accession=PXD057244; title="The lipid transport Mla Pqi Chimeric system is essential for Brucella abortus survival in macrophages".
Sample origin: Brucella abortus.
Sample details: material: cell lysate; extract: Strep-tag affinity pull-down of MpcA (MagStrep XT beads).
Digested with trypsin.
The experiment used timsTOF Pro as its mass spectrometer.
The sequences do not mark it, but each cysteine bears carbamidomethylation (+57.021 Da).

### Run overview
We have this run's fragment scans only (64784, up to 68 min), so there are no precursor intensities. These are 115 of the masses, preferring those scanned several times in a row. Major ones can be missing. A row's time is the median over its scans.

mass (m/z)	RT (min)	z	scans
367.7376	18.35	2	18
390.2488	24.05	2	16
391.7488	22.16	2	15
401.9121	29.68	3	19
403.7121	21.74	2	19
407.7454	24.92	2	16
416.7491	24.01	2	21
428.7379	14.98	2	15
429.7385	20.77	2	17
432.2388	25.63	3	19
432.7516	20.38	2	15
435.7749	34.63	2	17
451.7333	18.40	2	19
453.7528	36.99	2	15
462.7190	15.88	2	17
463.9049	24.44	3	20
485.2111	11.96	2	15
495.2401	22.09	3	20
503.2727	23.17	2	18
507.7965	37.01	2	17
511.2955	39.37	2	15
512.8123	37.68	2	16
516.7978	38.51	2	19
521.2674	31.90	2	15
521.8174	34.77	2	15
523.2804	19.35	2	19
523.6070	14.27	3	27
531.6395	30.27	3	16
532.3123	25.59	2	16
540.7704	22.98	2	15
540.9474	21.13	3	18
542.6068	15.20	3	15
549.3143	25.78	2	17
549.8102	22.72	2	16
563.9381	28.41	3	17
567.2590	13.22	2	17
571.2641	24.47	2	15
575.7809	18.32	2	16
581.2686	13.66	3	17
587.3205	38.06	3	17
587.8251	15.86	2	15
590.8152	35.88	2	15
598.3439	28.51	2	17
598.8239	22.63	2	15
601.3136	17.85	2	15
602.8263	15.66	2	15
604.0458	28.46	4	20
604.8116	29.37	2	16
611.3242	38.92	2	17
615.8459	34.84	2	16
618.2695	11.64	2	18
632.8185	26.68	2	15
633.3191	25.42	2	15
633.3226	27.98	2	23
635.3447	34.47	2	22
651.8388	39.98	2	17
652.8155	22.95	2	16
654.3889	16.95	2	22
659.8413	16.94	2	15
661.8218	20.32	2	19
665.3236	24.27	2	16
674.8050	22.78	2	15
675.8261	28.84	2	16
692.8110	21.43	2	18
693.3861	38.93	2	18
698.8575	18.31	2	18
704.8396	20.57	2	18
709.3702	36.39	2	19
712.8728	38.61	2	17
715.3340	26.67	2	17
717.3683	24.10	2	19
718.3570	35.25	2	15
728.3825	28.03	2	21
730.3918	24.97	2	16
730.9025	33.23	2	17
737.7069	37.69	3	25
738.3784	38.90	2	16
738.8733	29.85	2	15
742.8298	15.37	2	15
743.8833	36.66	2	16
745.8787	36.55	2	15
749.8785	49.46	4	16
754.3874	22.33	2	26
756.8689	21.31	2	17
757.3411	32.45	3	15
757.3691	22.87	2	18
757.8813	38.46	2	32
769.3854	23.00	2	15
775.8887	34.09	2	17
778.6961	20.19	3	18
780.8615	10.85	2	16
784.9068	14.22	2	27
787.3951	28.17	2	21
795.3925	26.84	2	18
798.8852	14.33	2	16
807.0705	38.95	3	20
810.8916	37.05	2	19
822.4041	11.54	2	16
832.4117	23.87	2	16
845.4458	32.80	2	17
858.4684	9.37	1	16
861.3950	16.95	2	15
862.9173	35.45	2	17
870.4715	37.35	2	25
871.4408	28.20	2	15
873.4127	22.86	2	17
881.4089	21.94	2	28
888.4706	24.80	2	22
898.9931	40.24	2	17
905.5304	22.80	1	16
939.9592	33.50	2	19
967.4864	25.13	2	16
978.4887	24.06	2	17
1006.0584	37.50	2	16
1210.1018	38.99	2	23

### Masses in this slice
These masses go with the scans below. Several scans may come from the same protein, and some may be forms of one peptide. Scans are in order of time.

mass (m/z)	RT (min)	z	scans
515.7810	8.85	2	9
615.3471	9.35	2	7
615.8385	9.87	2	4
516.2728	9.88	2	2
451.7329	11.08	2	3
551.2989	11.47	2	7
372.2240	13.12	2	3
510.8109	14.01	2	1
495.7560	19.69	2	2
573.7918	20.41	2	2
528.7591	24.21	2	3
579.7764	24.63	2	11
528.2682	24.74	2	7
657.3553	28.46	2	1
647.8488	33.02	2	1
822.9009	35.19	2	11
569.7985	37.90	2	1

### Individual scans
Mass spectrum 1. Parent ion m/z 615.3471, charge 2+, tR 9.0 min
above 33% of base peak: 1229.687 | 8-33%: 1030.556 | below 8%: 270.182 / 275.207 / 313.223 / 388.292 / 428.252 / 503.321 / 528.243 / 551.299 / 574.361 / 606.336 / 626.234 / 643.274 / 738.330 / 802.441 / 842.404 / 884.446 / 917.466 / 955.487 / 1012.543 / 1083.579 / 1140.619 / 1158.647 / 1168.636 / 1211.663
Likeliest peptide: AKLDNNADLKK (firm)
Source protein: Isocitrate dehydrogenase [NADP] (BruAb1_1204, Q57CU2)
What each peak is: 275.207 = y2+, 388.292 = y3+, 503.321 = y4+, 574.361 = y5+, 802.441 = y7+, 917.466 = y8+, 1030.556 = y9+, 1158.647 = y10+, 313.223 = b3+, 428.252 = b4+, 842.404 = b8+, 955.487 = b9+, 1083.579 = b10+, 1012.543 = y9-H2O+, 606.336 = prec-H2O++, 1229.687 = prec+

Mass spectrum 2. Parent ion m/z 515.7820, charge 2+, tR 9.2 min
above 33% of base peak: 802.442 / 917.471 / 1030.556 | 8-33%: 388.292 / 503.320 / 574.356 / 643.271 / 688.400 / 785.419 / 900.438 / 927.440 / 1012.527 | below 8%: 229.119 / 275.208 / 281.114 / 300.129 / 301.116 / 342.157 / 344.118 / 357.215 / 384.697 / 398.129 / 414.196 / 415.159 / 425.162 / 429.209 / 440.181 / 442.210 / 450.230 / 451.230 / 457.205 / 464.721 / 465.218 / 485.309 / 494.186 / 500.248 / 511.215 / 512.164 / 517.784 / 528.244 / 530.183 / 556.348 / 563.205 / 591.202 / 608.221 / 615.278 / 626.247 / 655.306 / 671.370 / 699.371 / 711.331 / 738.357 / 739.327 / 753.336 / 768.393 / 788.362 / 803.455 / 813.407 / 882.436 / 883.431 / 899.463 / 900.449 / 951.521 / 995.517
Relative to scan 1, the neutral mass is about 199.13 Da lighter. The peaks in common include scan 1's y2+, y3+, y4+, y5+, y7+ and y8+. Moved by the same mass: that scan's b4+ to 229.119 (b2+ here), b8+ to 643.271 (b6+ here).
Likeliest peptide: LDNNADLKK (firm)
Source protein: Isocitrate dehydrogenase [NADP] (BruAb1_1204, Q57CU2)
What each peak is: 275.208 = y2+, 388.292 = y3+, 503.320 = y4+, 574.356 = y5+, 688.400 = y6+, 802.442 = y7+, 917.471 = y8+, 229.119 = b2+, 457.205 = b4+, 528.244 = b5+, 643.271 = b6+, 485.309 = y4-H2O+, 556.348 = y5-H2O+, 671.370 = y6-NH3+, 785.419 = y7-NH3+, 899.463 = y8-H2O+, 900.438 = y8-NH3+, 450.230 = y8-H2O++, 440.181 = b4-NH3+, 511.215 = b5-NH3+, 626.247 = b6-NH3+, 739.327 = b7-NH3+, 429.209 = a4+, 500.248 = a5+, 615.278 = a6+, 1030.556 = prec+, 300.129 = internal NNA, 301.116 = internal NAD, 344.118 = internal DNN, 357.215 = internal DLK, 414.196 = internal NADL, 415.159 = internal DNNA

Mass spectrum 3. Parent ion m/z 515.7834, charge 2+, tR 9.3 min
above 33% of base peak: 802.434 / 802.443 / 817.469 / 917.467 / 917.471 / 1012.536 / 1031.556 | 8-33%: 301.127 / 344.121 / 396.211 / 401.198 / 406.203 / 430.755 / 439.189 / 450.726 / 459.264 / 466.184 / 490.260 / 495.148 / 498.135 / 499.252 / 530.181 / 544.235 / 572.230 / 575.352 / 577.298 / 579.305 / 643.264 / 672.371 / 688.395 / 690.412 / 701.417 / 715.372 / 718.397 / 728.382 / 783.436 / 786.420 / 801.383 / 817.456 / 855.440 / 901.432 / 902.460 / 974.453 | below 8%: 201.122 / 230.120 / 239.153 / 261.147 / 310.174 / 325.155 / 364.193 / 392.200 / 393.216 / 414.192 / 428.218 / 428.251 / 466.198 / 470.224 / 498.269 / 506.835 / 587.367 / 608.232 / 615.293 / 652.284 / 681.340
Same precursor as scan 2 and at about the same time. Recurring here: that scan's b6+, y6+, y7+ and y8+.
Likeliest peptide: LDNNADLKK (good)
Source protein: Isocitrate dehydrogenase [NADP] (BruAb1_1204, Q57CU2)
What each peak is: 688.395 = y6+, 802.443 = y7+, 917.467 = y8+, 643.264 = b6+, 393.216 = y7-NH3++, 450.726 = y8-NH3++, 325.155 = b3-H2O+, 439.189 = b4-H2O+, 201.122 = a2+, 344.121 = internal DNN, 428.251 = internal ADLK

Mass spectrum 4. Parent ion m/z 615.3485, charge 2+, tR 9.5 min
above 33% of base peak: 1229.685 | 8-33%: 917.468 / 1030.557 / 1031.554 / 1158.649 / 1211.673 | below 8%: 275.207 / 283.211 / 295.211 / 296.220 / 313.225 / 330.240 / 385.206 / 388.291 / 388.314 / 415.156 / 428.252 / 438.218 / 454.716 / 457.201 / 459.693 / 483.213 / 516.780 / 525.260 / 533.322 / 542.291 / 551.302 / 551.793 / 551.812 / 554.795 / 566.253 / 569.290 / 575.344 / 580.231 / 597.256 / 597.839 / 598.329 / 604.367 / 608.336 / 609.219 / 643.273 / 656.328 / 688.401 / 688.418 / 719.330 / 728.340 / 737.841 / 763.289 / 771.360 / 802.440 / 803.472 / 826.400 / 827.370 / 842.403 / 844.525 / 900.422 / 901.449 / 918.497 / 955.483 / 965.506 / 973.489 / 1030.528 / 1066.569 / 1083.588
Same precursor as scan 1 and at about the same time. Recurring here: that scan's b9+, b10+, y2+, y3+, y7+, y8+, y9+ and y10+.
Likeliest peptide: AKLDNNADLKK (firm)
Source protein: Isocitrate dehydrogenase [NADP] (BruAb1_1204, Q57CU2)
What each peak is: 275.207 = y2+, 388.291 = y3+, 688.401 = y6+, 802.440 = y7+, 917.468 = y8+, 1030.557 = y9+, 1158.649 = y10+, 313.225 = b3+, 428.252 = b4+, 542.291 = b5+, 656.328 = b6+, 842.403 = b8+, 955.483 = b9+, 1083.588 = b10+, 295.211 = b3-H2O+, 525.260 = b5-NH3+, 1066.569 = b10-NH3+, 1229.685 = prec+, 415.156 = internal DNNA, 457.201 = internal LDNN, 1031.554 = y9+ M+1

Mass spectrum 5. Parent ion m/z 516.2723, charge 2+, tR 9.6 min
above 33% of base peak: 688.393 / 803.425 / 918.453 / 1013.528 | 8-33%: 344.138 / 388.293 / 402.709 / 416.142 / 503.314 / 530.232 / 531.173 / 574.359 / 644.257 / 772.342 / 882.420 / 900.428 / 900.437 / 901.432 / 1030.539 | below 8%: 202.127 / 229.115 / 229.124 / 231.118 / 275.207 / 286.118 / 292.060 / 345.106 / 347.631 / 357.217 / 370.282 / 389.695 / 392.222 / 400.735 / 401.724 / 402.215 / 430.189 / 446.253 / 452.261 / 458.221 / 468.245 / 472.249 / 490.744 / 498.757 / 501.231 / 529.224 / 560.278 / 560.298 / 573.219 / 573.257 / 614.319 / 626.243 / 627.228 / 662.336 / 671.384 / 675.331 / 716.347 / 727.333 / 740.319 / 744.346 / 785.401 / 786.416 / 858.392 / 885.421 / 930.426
Compared with scan 3, the neutral mass is about 0.98 Da heavier. Shared peaks include scan 3's y6+. Shifted by that mass: that scan's b6+ to 644.257, y7+ to 803.425, y8+ to 918.453.
Likeliest peptide: LDN[Deamidated]NADLKK (firm)
Source protein: Isocitrate dehydrogenase [NADP] (BruAb1_1204, Q57CU2)
What each peak is: 275.207 = y2+, 388.293 = y3+, 503.314 = y4+, 574.359 = y5+, 688.393 = y6+, 803.425 = y7+, 402.215 = y7++, 918.453 = y8+, 229.115 = b2+, 529.224 = b5+, 644.257 = b6+, 885.421 = b8+, 370.282 = y3-H2O+, 671.384 = y6-NH3+, 785.401 = y7-H2O+, 900.437 = y8-H2O+, 901.432 = y8-NH3+, 626.243 = b6-H2O+, 627.228 = b6-NH3+, 740.319 = b7-NH3+, 501.231 = a5+, 345.106 = internal DN[Deamidated]N, 416.142 = internal DN[Deamidated]NA

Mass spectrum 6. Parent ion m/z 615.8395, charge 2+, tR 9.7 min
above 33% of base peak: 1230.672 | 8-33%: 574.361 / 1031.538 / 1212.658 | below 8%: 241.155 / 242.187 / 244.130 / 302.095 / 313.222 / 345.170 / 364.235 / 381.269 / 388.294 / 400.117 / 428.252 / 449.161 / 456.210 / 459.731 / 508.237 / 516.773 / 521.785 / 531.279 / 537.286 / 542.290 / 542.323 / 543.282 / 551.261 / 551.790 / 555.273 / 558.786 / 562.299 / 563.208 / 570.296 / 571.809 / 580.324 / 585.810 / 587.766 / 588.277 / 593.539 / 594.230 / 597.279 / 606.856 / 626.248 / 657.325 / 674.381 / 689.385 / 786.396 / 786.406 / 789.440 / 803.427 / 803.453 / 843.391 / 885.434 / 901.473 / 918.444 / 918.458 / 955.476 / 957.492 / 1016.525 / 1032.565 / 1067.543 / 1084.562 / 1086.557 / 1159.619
Against scan 4, this peptide measures about 0.98 Da heavier. Shared peaks include scan 4's b3+, b4+, b5+ and y3+. Moved by the same mass: that scan's b6+ to 657.325, b8+ to 843.391, b10+ to 1084.562, y6+ to 689.385, y7+ to 803.427.
Likeliest peptide: AKLDNN[Deamidated]ADLKK (firm)
Source protein: Isocitrate dehydrogenase [NADP] (BruAb1_1204, Q57CU2)
What each peak is: 388.294 = y3+, 574.361 = y5+, 689.385 = y6+, 803.427 = y7+, 918.458 = y8+, 459.731 = y8++, 1031.538 = y9+, 1159.619 = y10+, 580.324 = y10++, 313.222 = b3+, 428.252 = b4+, 542.290 = b5+, 657.325 = b6+, 843.391 = b8+, 1084.562 = b10+, 786.396 = y7-NH3+, 571.809 = y10-NH3++, 1067.543 = b10-NH3+, 1230.672 = prec+

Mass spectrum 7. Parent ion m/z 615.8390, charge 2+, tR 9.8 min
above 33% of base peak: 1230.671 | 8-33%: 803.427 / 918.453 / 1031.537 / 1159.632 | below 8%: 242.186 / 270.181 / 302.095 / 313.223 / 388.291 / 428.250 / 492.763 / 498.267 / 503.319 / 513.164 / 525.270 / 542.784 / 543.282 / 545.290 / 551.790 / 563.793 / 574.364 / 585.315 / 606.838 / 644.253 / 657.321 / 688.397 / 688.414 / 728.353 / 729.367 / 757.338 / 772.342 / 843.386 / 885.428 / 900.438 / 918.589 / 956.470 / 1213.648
The same precursor as scan 6 and at about the same time. A modification may sit on another residue here, which would move the fragments between the two sites. The peaks in common include scan 6's b4+, b6+, b8+, y3+, y7+, y8+, y9+ and y10+.
Likeliest peptide: AKLDN[Deamidated]NADLKK (firm)
Source protein: Isocitrate dehydrogenase [NADP] (BruAb1_1204, Q57CU2)
What each peak is: 388.291 = y3+, 503.319 = y4+, 688.397 = y6+, 803.427 = y7+, 918.453 = y8+, 1031.537 = y9+, 1159.632 = y10+, 313.223 = b3+, 428.250 = b4+, 543.282 = b5+, 657.321 = b6+, 728.353 = b7+, 843.386 = b8+, 956.470 = b9+, 542.784 = b10++, 900.438 = y8-H2O+, 525.270 = b5-H2O+, 606.838 = prec-H2O++, 1230.671 = prec+, 242.186 = internal KL

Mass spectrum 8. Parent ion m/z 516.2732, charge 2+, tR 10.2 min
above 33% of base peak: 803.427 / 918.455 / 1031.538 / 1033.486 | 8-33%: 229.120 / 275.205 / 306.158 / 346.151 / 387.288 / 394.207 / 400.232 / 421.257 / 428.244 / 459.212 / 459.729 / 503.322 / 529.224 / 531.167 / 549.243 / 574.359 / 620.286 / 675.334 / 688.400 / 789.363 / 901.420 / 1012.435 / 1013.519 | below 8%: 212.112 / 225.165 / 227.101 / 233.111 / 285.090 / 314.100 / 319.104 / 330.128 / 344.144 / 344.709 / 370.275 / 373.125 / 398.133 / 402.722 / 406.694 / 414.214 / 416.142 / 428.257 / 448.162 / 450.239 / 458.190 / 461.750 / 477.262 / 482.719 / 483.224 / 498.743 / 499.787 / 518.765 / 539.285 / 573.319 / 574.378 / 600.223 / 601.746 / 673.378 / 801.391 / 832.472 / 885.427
Same precursor as scan 5. Shared peaks include that scan's b5+, b8+, y2+, y4+, y5+, y6+, y7+ and y8+.
Likeliest peptide: LDN[Deamidated]NADLKK (firm)
Source protein: Isocitrate dehydrogenase [NADP] (BruAb1_1204, Q57CU2)
What each peak is: 275.205 = y2+, 503.322 = y4+, 574.359 = y5+, 688.400 = y6+, 344.709 = y6++, 803.427 = y7+, 918.455 = y8+, 459.729 = y8++, 229.120 = b2+, 344.144 = b3+, 458.190 = b4+, 529.224 = b5+, 885.427 = b8+, 901.420 = y8-NH3+, 1031.538 = prec+, 416.142 = internal DN[Deamidated]NA

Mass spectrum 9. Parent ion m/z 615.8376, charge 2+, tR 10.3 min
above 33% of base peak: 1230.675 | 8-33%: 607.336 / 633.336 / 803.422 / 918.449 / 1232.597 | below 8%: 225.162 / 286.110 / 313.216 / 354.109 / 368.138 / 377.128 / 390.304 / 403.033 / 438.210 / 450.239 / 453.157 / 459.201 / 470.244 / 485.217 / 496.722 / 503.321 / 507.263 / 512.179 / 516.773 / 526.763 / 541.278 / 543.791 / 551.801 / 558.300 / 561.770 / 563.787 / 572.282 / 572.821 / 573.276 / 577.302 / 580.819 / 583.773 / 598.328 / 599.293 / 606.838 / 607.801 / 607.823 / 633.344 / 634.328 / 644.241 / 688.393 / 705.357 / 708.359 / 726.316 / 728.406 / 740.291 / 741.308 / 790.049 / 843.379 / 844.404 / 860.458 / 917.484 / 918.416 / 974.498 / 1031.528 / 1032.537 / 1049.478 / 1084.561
Same precursor as scan 7 and at about the same time. The peaks in common include that scan's b8+, y4+, y6+, y7+, y8+ and y9+.
Likeliest peptide: AKLDN[Deamidated]NADLKK (firm)
Source protein: Isocitrate dehydrogenase [NADP] (BruAb1_1204, Q57CU2)
What each peak is: 503.321 = y4+, 688.393 = y6+, 803.422 = y7+, 918.449 = y8+, 1031.528 = y9+, 843.379 = b8+, 1084.561 = b10+, 507.263 = y9-H2O++, 606.838 = prec-H2O++

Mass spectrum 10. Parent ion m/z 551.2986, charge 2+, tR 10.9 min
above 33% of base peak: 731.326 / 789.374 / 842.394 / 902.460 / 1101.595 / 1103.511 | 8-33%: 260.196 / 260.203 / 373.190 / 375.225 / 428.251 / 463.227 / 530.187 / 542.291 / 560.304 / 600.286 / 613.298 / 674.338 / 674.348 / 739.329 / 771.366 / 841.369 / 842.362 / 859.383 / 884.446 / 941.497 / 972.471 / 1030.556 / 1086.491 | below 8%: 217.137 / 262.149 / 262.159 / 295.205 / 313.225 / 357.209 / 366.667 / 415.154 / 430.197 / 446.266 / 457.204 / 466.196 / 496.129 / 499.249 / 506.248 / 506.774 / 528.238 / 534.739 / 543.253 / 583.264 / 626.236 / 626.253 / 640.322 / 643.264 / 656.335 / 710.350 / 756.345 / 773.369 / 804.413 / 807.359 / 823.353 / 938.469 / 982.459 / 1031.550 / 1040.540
Against scan 1, this peptide measures about 128.10 Da lighter. Recurring here: scan 1's b3+, b4+ and b8+. Shifted by that mass: that scan's y3+ to 260.196 (y2+ here), y4+ to 375.225 (y3+ here), y5+ to 446.266 (y4+ here), y7+ to 674.348 (y6+ here), y8+ to 789.374 (y7+ here).
Likeliest peptide: AKLDNNADLK (firm)
Source protein: Isocitrate dehydrogenase [NADP] (BruAb1_1204, Q57CU2)
What each peak is: 260.196 = y2+, 375.225 = y3+, 446.266 = y4+, 560.304 = y5+, 674.348 = y6+, 789.374 = y7+, 902.460 = y8+, 1030.556 = y9+, 313.225 = b3+, 428.251 = b4+, 542.291 = b5+, 656.335 = b6+, 842.394 = b8+, 357.209 = y3-H2O+, 771.366 = y7-H2O+, 884.446 = y8-H2O+, 506.774 = y9-H2O++, 710.350 = b7-NH3+, 938.469 = b9-NH3+, 1101.595 = prec+, 415.154 = internal DNNA, 457.204 = internal LDNN
Apparently also in the isolation window: MLQMHSNSR (2+), giving 262.149 = y2+, 373.190 = b3+, 463.227 = y4+, 600.286 = y5+, 731.326 = y6+, 842.362 = b7+, 859.383 = y7+, 972.471 = y8+

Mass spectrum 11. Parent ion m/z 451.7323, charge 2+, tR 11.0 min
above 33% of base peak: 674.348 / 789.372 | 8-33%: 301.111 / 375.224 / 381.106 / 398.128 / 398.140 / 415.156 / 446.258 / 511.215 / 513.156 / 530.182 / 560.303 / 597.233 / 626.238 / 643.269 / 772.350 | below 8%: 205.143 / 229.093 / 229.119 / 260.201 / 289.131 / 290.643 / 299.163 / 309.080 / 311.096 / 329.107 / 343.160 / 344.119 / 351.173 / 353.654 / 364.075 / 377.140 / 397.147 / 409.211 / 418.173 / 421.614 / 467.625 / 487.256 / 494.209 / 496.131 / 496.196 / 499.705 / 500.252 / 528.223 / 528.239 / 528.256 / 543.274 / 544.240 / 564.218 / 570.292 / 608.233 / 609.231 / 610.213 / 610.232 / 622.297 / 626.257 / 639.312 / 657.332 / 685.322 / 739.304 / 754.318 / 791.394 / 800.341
Relative to scan 2, this peptide measures about 128.10 Da lighter. Shared peaks include scan 2's b2+, b5+ and b6+. Moved by the same mass: scan 2's y4+ to 375.224 (y3+ here), y5+ to 446.258 (y4+ here), y6+ to 560.303 (y5+ here), y7+ to 674.348 (y6+ here), y8+ to 789.372 (y7+ here).
Likeliest peptide: LDNNADLK (firm)
Source protein: Isocitrate dehydrogenase [NADP] (BruAb1_1204, Q57CU2)
What each peak is: 260.201 = y2+, 375.224 = y3+, 446.258 = y4+, 560.303 = y5+, 674.348 = y6+, 789.372 = y7+, 229.119 = b2+, 343.160 = b3+, 528.239 = b5+, 643.269 = b6+, 543.274 = y5-NH3+, 772.350 = y7-NH3+, 511.215 = b5-NH3+, 626.238 = b6-NH3+, 229.093 = internal NN, 344.119 = internal DNN, 415.156 = internal DNNA

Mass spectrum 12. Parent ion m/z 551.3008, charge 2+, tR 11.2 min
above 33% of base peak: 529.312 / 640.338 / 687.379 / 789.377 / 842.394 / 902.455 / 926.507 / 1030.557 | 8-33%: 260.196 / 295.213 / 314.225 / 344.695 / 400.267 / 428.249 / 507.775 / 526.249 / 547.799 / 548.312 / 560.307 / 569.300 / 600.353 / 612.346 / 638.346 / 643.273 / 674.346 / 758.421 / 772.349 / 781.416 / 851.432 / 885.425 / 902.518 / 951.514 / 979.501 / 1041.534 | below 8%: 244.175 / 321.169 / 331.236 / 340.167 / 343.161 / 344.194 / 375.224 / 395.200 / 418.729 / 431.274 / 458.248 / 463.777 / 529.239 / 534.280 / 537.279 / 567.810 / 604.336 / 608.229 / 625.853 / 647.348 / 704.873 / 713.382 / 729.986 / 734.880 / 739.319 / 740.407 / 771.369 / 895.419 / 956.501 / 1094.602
The same precursor as scan 10 and at about the same time. Recurring here: scan 10's b8+, y2+, y3+, y5+, y6+, y7+, y8+ and y9+.
Likeliest peptide: AKLDNNADLK (firm)
Source protein: Isocitrate dehydrogenase [NADP] (BruAb1_1204, Q57CU2)
What each peak is: 260.196 = y2+, 375.224 = y3+, 560.307 = y5+, 674.346 = y6+, 789.377 = y7+, 902.455 = y8+, 1030.557 = y9+, 428.249 = b4+, 842.394 = b8+, 771.369 = y7-H2O+, 772.349 = y7-NH3+, 885.425 = y8-NH3+, 295.213 = b3-H2O+, 343.161 = internal LDN
Apparently also in the isolation window: SRPVEAPNQKPAPAASAEKPR (4+), giving 400.267 = y3+, 529.312 = y4+, 569.300 = b5+, 640.338 = b6+, 687.379 = y6+, 851.432 = b8+, 926.507 = y9+

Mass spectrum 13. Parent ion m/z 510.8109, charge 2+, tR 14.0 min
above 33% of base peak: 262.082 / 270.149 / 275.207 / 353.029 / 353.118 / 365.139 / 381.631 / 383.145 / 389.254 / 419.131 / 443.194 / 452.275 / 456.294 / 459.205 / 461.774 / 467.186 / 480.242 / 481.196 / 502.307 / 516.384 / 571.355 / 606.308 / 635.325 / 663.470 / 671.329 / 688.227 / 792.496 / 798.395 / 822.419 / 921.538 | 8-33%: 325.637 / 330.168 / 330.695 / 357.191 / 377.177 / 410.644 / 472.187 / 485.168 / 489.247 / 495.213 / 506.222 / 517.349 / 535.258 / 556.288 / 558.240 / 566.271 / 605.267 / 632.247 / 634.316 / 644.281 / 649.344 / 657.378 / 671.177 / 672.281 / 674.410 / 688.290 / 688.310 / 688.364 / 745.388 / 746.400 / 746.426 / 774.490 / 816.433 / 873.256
Likeliest peptide: VEEFKLKK (good)
Source protein: Isocitrate dehydrogenase [NADP] (BruAb1_1204, Q57CU2)
What each peak is: 275.207 = y2+, 516.384 = y4+, 792.496 = y6+, 921.538 = y7+, 746.400 = b6+, 774.490 = y6-H2O+, 330.168 = a3+

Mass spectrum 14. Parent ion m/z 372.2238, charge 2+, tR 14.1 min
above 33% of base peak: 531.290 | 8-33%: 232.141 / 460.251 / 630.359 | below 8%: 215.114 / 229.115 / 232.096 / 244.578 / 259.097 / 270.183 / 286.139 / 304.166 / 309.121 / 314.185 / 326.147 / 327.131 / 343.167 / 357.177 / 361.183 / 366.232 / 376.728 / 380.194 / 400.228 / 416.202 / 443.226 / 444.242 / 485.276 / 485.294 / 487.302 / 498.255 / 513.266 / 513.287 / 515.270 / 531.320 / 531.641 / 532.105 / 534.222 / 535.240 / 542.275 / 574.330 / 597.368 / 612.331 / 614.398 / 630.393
Likeliest peptide: LVAVEGR (firm)
Source protein: Coproporphyrinogen-III oxidase (hemN-1, Q57E87)
What each peak is: 232.141 = y2+, 361.183 = y3+, 460.251 = y4+, 531.290 = y5+, 630.359 = y6+, 215.114 = y2-NH3+, 443.226 = y4-NH3+, 270.183 = internal VAV, 286.139 = internal VEG, 357.177 = internal AVEG

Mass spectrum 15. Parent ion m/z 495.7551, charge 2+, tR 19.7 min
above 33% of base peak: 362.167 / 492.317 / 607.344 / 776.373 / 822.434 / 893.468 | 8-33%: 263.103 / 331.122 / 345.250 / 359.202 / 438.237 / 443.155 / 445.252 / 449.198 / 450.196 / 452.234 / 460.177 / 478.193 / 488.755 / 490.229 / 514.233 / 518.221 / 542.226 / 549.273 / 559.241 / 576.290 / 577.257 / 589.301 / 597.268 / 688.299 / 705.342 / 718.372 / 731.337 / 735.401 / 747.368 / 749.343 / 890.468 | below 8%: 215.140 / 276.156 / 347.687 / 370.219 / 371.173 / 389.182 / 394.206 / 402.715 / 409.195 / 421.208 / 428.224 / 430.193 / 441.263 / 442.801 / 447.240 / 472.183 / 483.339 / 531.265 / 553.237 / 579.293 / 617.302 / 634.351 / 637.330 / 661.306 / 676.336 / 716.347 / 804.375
Likeliest peptide: TLAEMGVNR (good)
Source protein: Coproporphyrinogen-III oxidase (hemN-1, Q57E87)
What each peak is: 445.252 = y4+, 576.290 = y5+, 705.342 = y6+, 776.373 = y7+, 215.140 = b2+, 370.219 = y3-H2O+, 428.224 = y4-NH3+, 688.299 = y6-NH3+

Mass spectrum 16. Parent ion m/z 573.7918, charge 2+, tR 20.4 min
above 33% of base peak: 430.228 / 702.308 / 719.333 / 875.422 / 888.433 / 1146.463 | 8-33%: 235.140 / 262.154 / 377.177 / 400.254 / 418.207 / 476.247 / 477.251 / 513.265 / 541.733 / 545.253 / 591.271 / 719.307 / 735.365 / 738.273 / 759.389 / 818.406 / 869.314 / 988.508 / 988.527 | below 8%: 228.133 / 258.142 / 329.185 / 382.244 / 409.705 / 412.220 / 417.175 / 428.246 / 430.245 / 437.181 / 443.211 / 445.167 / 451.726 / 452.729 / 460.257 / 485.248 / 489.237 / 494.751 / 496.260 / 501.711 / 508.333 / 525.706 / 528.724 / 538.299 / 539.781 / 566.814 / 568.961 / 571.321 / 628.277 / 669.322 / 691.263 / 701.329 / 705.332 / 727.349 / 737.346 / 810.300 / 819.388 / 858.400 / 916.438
Likeliest peptide: ASLGVQDVDSR (firm)
Source protein: Coproporphyrinogen-III oxidase (hemN-1, Q57E87)
What each peak is: 262.154 = y2+, 377.177 = y3+, 476.247 = y4+, 591.271 = y5+, 719.333 = y6+, 818.406 = y7+, 409.705 = y7++, 875.422 = y8+, 988.508 = y9+, 494.751 = y9++, 329.185 = b4+, 428.246 = b5+, 701.329 = y6-H2O+, 702.308 = y6-NH3+, 858.400 = y8-NH3+, 538.299 = b6-H2O+, 400.254 = a5+, 228.133 = internal VQ

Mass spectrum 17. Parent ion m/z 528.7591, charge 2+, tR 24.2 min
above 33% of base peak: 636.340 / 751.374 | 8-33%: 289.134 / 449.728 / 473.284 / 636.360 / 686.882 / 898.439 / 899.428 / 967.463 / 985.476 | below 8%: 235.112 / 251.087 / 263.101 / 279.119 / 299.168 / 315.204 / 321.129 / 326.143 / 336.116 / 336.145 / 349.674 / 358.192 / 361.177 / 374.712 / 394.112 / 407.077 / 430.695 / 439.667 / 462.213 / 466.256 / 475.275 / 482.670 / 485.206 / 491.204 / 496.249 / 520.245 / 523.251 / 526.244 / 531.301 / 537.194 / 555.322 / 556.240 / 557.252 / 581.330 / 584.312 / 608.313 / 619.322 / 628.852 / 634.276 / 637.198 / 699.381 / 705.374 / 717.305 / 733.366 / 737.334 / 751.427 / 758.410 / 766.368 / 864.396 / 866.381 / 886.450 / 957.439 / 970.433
Likeliest peptide: ASFN[Deamidated]YGLQR (firm)
Source protein: Isocitrate dehydrogenase [NADP] (BruAb1_1204, Q57CU2)
What each peak is: 473.284 = y4+, 636.340 = y5+, 751.374 = y6+, 898.439 = y7+, 449.728 = y7++, 985.476 = y8+, 619.322 = y5-NH3+, 967.463 = y8-H2O+, 864.396 = b8-H2O+, 520.245 = prec-NH3++, 263.101 = internal FN[Deamidated]

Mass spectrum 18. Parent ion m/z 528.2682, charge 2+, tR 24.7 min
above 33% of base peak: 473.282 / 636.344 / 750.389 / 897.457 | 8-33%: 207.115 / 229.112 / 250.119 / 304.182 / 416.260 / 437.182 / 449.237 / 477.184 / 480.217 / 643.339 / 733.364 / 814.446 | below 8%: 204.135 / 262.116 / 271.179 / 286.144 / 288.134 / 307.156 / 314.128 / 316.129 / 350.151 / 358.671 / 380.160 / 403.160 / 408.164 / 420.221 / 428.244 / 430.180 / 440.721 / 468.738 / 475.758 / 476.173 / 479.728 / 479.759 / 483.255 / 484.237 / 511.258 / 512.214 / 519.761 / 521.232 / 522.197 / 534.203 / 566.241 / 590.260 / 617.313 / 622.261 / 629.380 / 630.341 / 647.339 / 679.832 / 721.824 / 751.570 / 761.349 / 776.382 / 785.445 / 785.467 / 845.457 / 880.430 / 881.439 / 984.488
Compared with scan 17, this peptide measures about 0.98 Da lighter. Recurring here: that scan's y4+ and y5+. Shifted by that mass, divided by the ion's charge: that scan's y6+ to 750.389, y7+ to 897.457, y7++ to 449.237, y8+ to 984.488.
Likeliest peptide: ASFNYGLQR (firm)
Source protein: Isocitrate dehydrogenase [NADP] (BruAb1_1204, Q57CU2)
What each peak is: 416.260 = y3+, 473.282 = y4+, 636.344 = y5+, 750.389 = y6+, 897.457 = y7+, 449.237 = y7++, 984.488 = y8+, 733.364 = y6-NH3+, 880.430 = y7-NH3+, 440.721 = y7-NH3++, 484.237 = y8-NH3++, 288.134 = b3-H2O+, 403.160 = b4-NH3+, 622.261 = b6-H2O+, 512.214 = internal SFNY

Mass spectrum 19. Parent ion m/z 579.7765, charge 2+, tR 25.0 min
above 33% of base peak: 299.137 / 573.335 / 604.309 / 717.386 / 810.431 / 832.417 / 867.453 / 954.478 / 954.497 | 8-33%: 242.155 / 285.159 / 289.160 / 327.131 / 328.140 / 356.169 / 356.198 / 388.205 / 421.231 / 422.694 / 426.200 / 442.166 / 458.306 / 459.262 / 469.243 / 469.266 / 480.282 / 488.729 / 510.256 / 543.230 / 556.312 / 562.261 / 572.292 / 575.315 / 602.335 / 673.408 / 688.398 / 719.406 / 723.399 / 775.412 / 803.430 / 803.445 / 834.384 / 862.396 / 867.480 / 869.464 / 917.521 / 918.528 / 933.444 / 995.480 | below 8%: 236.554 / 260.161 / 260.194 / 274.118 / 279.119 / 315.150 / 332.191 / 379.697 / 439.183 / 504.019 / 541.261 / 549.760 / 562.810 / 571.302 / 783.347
Likeliest peptide: YYDLSVENR (firm)
Source protein: Isocitrate dehydrogenase [NADP] (BruAb1_1204, Q57CU2)
What each peak is: 289.160 = y2+, 604.309 = y5+, 717.386 = y6+, 832.417 = y7+, 995.480 = y8+, 327.131 = b2+, 442.166 = b3+, 299.137 = a2+
Apparently also in the isolation window: GFSGSTAAYGLK (2+), giving 480.282 = y4+, 723.399 = y7+, 810.431 = y8+, 867.453 = y9+

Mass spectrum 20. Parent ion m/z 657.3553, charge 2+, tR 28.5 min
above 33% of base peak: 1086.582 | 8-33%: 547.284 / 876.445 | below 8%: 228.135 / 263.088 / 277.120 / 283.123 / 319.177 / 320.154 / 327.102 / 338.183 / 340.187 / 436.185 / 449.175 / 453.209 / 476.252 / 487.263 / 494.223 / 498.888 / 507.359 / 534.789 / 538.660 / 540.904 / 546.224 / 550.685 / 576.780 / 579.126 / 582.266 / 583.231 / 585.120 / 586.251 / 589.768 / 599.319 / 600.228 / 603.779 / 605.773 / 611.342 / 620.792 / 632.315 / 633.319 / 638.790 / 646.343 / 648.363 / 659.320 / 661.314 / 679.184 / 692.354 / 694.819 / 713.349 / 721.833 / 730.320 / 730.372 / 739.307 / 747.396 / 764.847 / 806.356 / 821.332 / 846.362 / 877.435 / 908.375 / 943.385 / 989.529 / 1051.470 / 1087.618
Likeliest peptide: VQPIETVAEATR (firm)
Source protein: Coproporphyrinogen-III oxidase (hemN-1, Q57E87)
What each peak is: 476.252 = y4+, 547.284 = y5+, 747.396 = y7+, 876.445 = y8+, 989.529 = y9+, 1086.582 = y10+, 228.135 = b2+, 730.372 = y7-NH3+, 534.789 = y10-H2O++, 340.187 = internal PIE, 611.342 = internal PIETVA

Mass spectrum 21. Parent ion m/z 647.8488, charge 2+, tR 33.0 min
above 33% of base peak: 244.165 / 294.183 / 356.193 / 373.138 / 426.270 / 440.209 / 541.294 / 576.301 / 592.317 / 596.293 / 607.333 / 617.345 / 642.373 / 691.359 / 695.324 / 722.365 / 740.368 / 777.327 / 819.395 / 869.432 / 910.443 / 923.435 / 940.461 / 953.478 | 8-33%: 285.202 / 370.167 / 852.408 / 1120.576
Likeliest peptide: LVAAAFDEFRR (firm)
Source protein: Coproporphyrinogen-III oxidase (hemN-1, Q57E87)
What each peak is: 607.333 = y4+, 722.365 = y5+, 869.432 = y6+, 940.461 = y7+, 426.270 = b5+, 1120.576 = b10+, 852.408 = y6-NH3+, 923.435 = y7-NH3+

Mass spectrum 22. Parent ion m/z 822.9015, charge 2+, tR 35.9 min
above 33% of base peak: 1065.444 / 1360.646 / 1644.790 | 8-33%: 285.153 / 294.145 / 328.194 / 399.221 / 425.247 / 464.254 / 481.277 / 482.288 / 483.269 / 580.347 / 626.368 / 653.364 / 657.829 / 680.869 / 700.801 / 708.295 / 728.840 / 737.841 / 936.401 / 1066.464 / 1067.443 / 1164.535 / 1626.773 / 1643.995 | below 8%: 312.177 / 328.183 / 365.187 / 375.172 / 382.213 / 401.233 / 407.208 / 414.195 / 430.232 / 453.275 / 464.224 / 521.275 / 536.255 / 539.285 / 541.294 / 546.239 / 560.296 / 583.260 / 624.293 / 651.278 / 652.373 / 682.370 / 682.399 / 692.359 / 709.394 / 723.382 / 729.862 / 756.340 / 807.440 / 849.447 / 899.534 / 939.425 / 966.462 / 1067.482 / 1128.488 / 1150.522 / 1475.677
Likeliest peptide: VANPVVELDGDEMTR (firm)
Source protein: Isocitrate dehydrogenase [NADP] (BruAb1_1204, Q57CU2)
What each peak is: 407.208 = y3+, 536.255 = y4+, 651.278 = y5+, 708.295 = y6+, 936.401 = y8+, 1065.444 = y9+, 1164.535 = y10+, 1360.646 = y12+, 737.841 = y13++, 285.153 = b3+, 382.213 = b4+, 481.277 = b5+, 580.347 = b6+, 709.394 = b7+, 728.840 = y13-H2O++, 365.187 = b4-NH3+, 464.254 = b5-NH3+, 692.359 = b7-NH3+, 1644.790 = prec+

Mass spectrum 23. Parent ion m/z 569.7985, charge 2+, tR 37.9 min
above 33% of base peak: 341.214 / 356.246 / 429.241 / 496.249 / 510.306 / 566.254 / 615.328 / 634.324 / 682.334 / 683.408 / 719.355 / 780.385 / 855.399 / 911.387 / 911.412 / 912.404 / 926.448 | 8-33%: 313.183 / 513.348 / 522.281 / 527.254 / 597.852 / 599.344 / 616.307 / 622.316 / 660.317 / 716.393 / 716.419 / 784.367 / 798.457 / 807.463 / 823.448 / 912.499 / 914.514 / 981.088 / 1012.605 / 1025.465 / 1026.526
Likeliest peptide: LVAAAFDEFR (good)
Source protein: Coproporphyrinogen-III oxidase (hemN-1, Q57E87)
What each peak is: 566.254 = y4+, 784.367 = y6+, 855.399 = y7+, 926.448 = y8+

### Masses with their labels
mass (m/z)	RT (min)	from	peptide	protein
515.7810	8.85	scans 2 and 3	LDNNADLKK	Isocitrate dehydrogenase [NADP] (Q57CU2)
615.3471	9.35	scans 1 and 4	AKLDNNADLKK	Isocitrate dehydrogenase [NADP] (Q57CU2)
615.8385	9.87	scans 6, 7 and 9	AKLDN[Deamidated]NADLKK	Isocitrate dehydrogenase [NADP] (Q57CU2)
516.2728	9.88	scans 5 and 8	LDN[Deamidated]NADLKK	Isocitrate dehydrogenase [NADP] (Q57CU2)
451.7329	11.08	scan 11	LDNNADLK	Isocitrate dehydrogenase [NADP] (Q57CU2)
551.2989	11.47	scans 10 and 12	AKLDNNADLK	Isocitrate dehydrogenase [NADP] (Q57CU2)
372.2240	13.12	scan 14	LVAVEGR	hemN-1
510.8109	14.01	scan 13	VEEFKLKK	Isocitrate dehydrogenase [NADP] (Q57CU2)
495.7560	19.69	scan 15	TLAEMGVNR	hemN-1
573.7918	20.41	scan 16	ASLGVQDVDSR	hemN-1
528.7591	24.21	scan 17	ASFN[Deamidated]YGLQR	Isocitrate dehydrogenase [NADP] (Q57CU2)
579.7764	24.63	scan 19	YYDLSVENR	Isocitrate dehydrogenase [NADP] (Q57CU2)
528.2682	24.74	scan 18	ASFNYGLQR	Isocitrate dehydrogenase [NADP] (Q57CU2)
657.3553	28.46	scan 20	VQPIETVAEATR	hemN-1
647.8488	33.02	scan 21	LVAAAFDEFRR	hemN-1
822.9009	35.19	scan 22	VANPVVELDGDEMTR	Isocitrate dehydrogenase [NADP] (Q57CU2)
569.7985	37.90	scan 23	LVAAAFDEFR	hemN-1

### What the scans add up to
- Scans 1, 2, 3, 4, 5, 6, 7, 8, 9, 10, 11, 12, 13, 17, 18, 19 and 22: 8 peptides of Isocitrate dehydrogenase [NADP] (BruAb1_1204, Q57CU2). These scans cover residues 6-20, 41-49, 83-90, 193-201 and 342-352 of its 404 residues.
- Scans 14, 15, 16, 20, 21 and 23: 6 peptides of Coproporphyrinogen-III oxidase (hemN-1, Q57E87). These scans cover residues 153-172, 180-191, 404-410 and 424-434 of its 444 residues.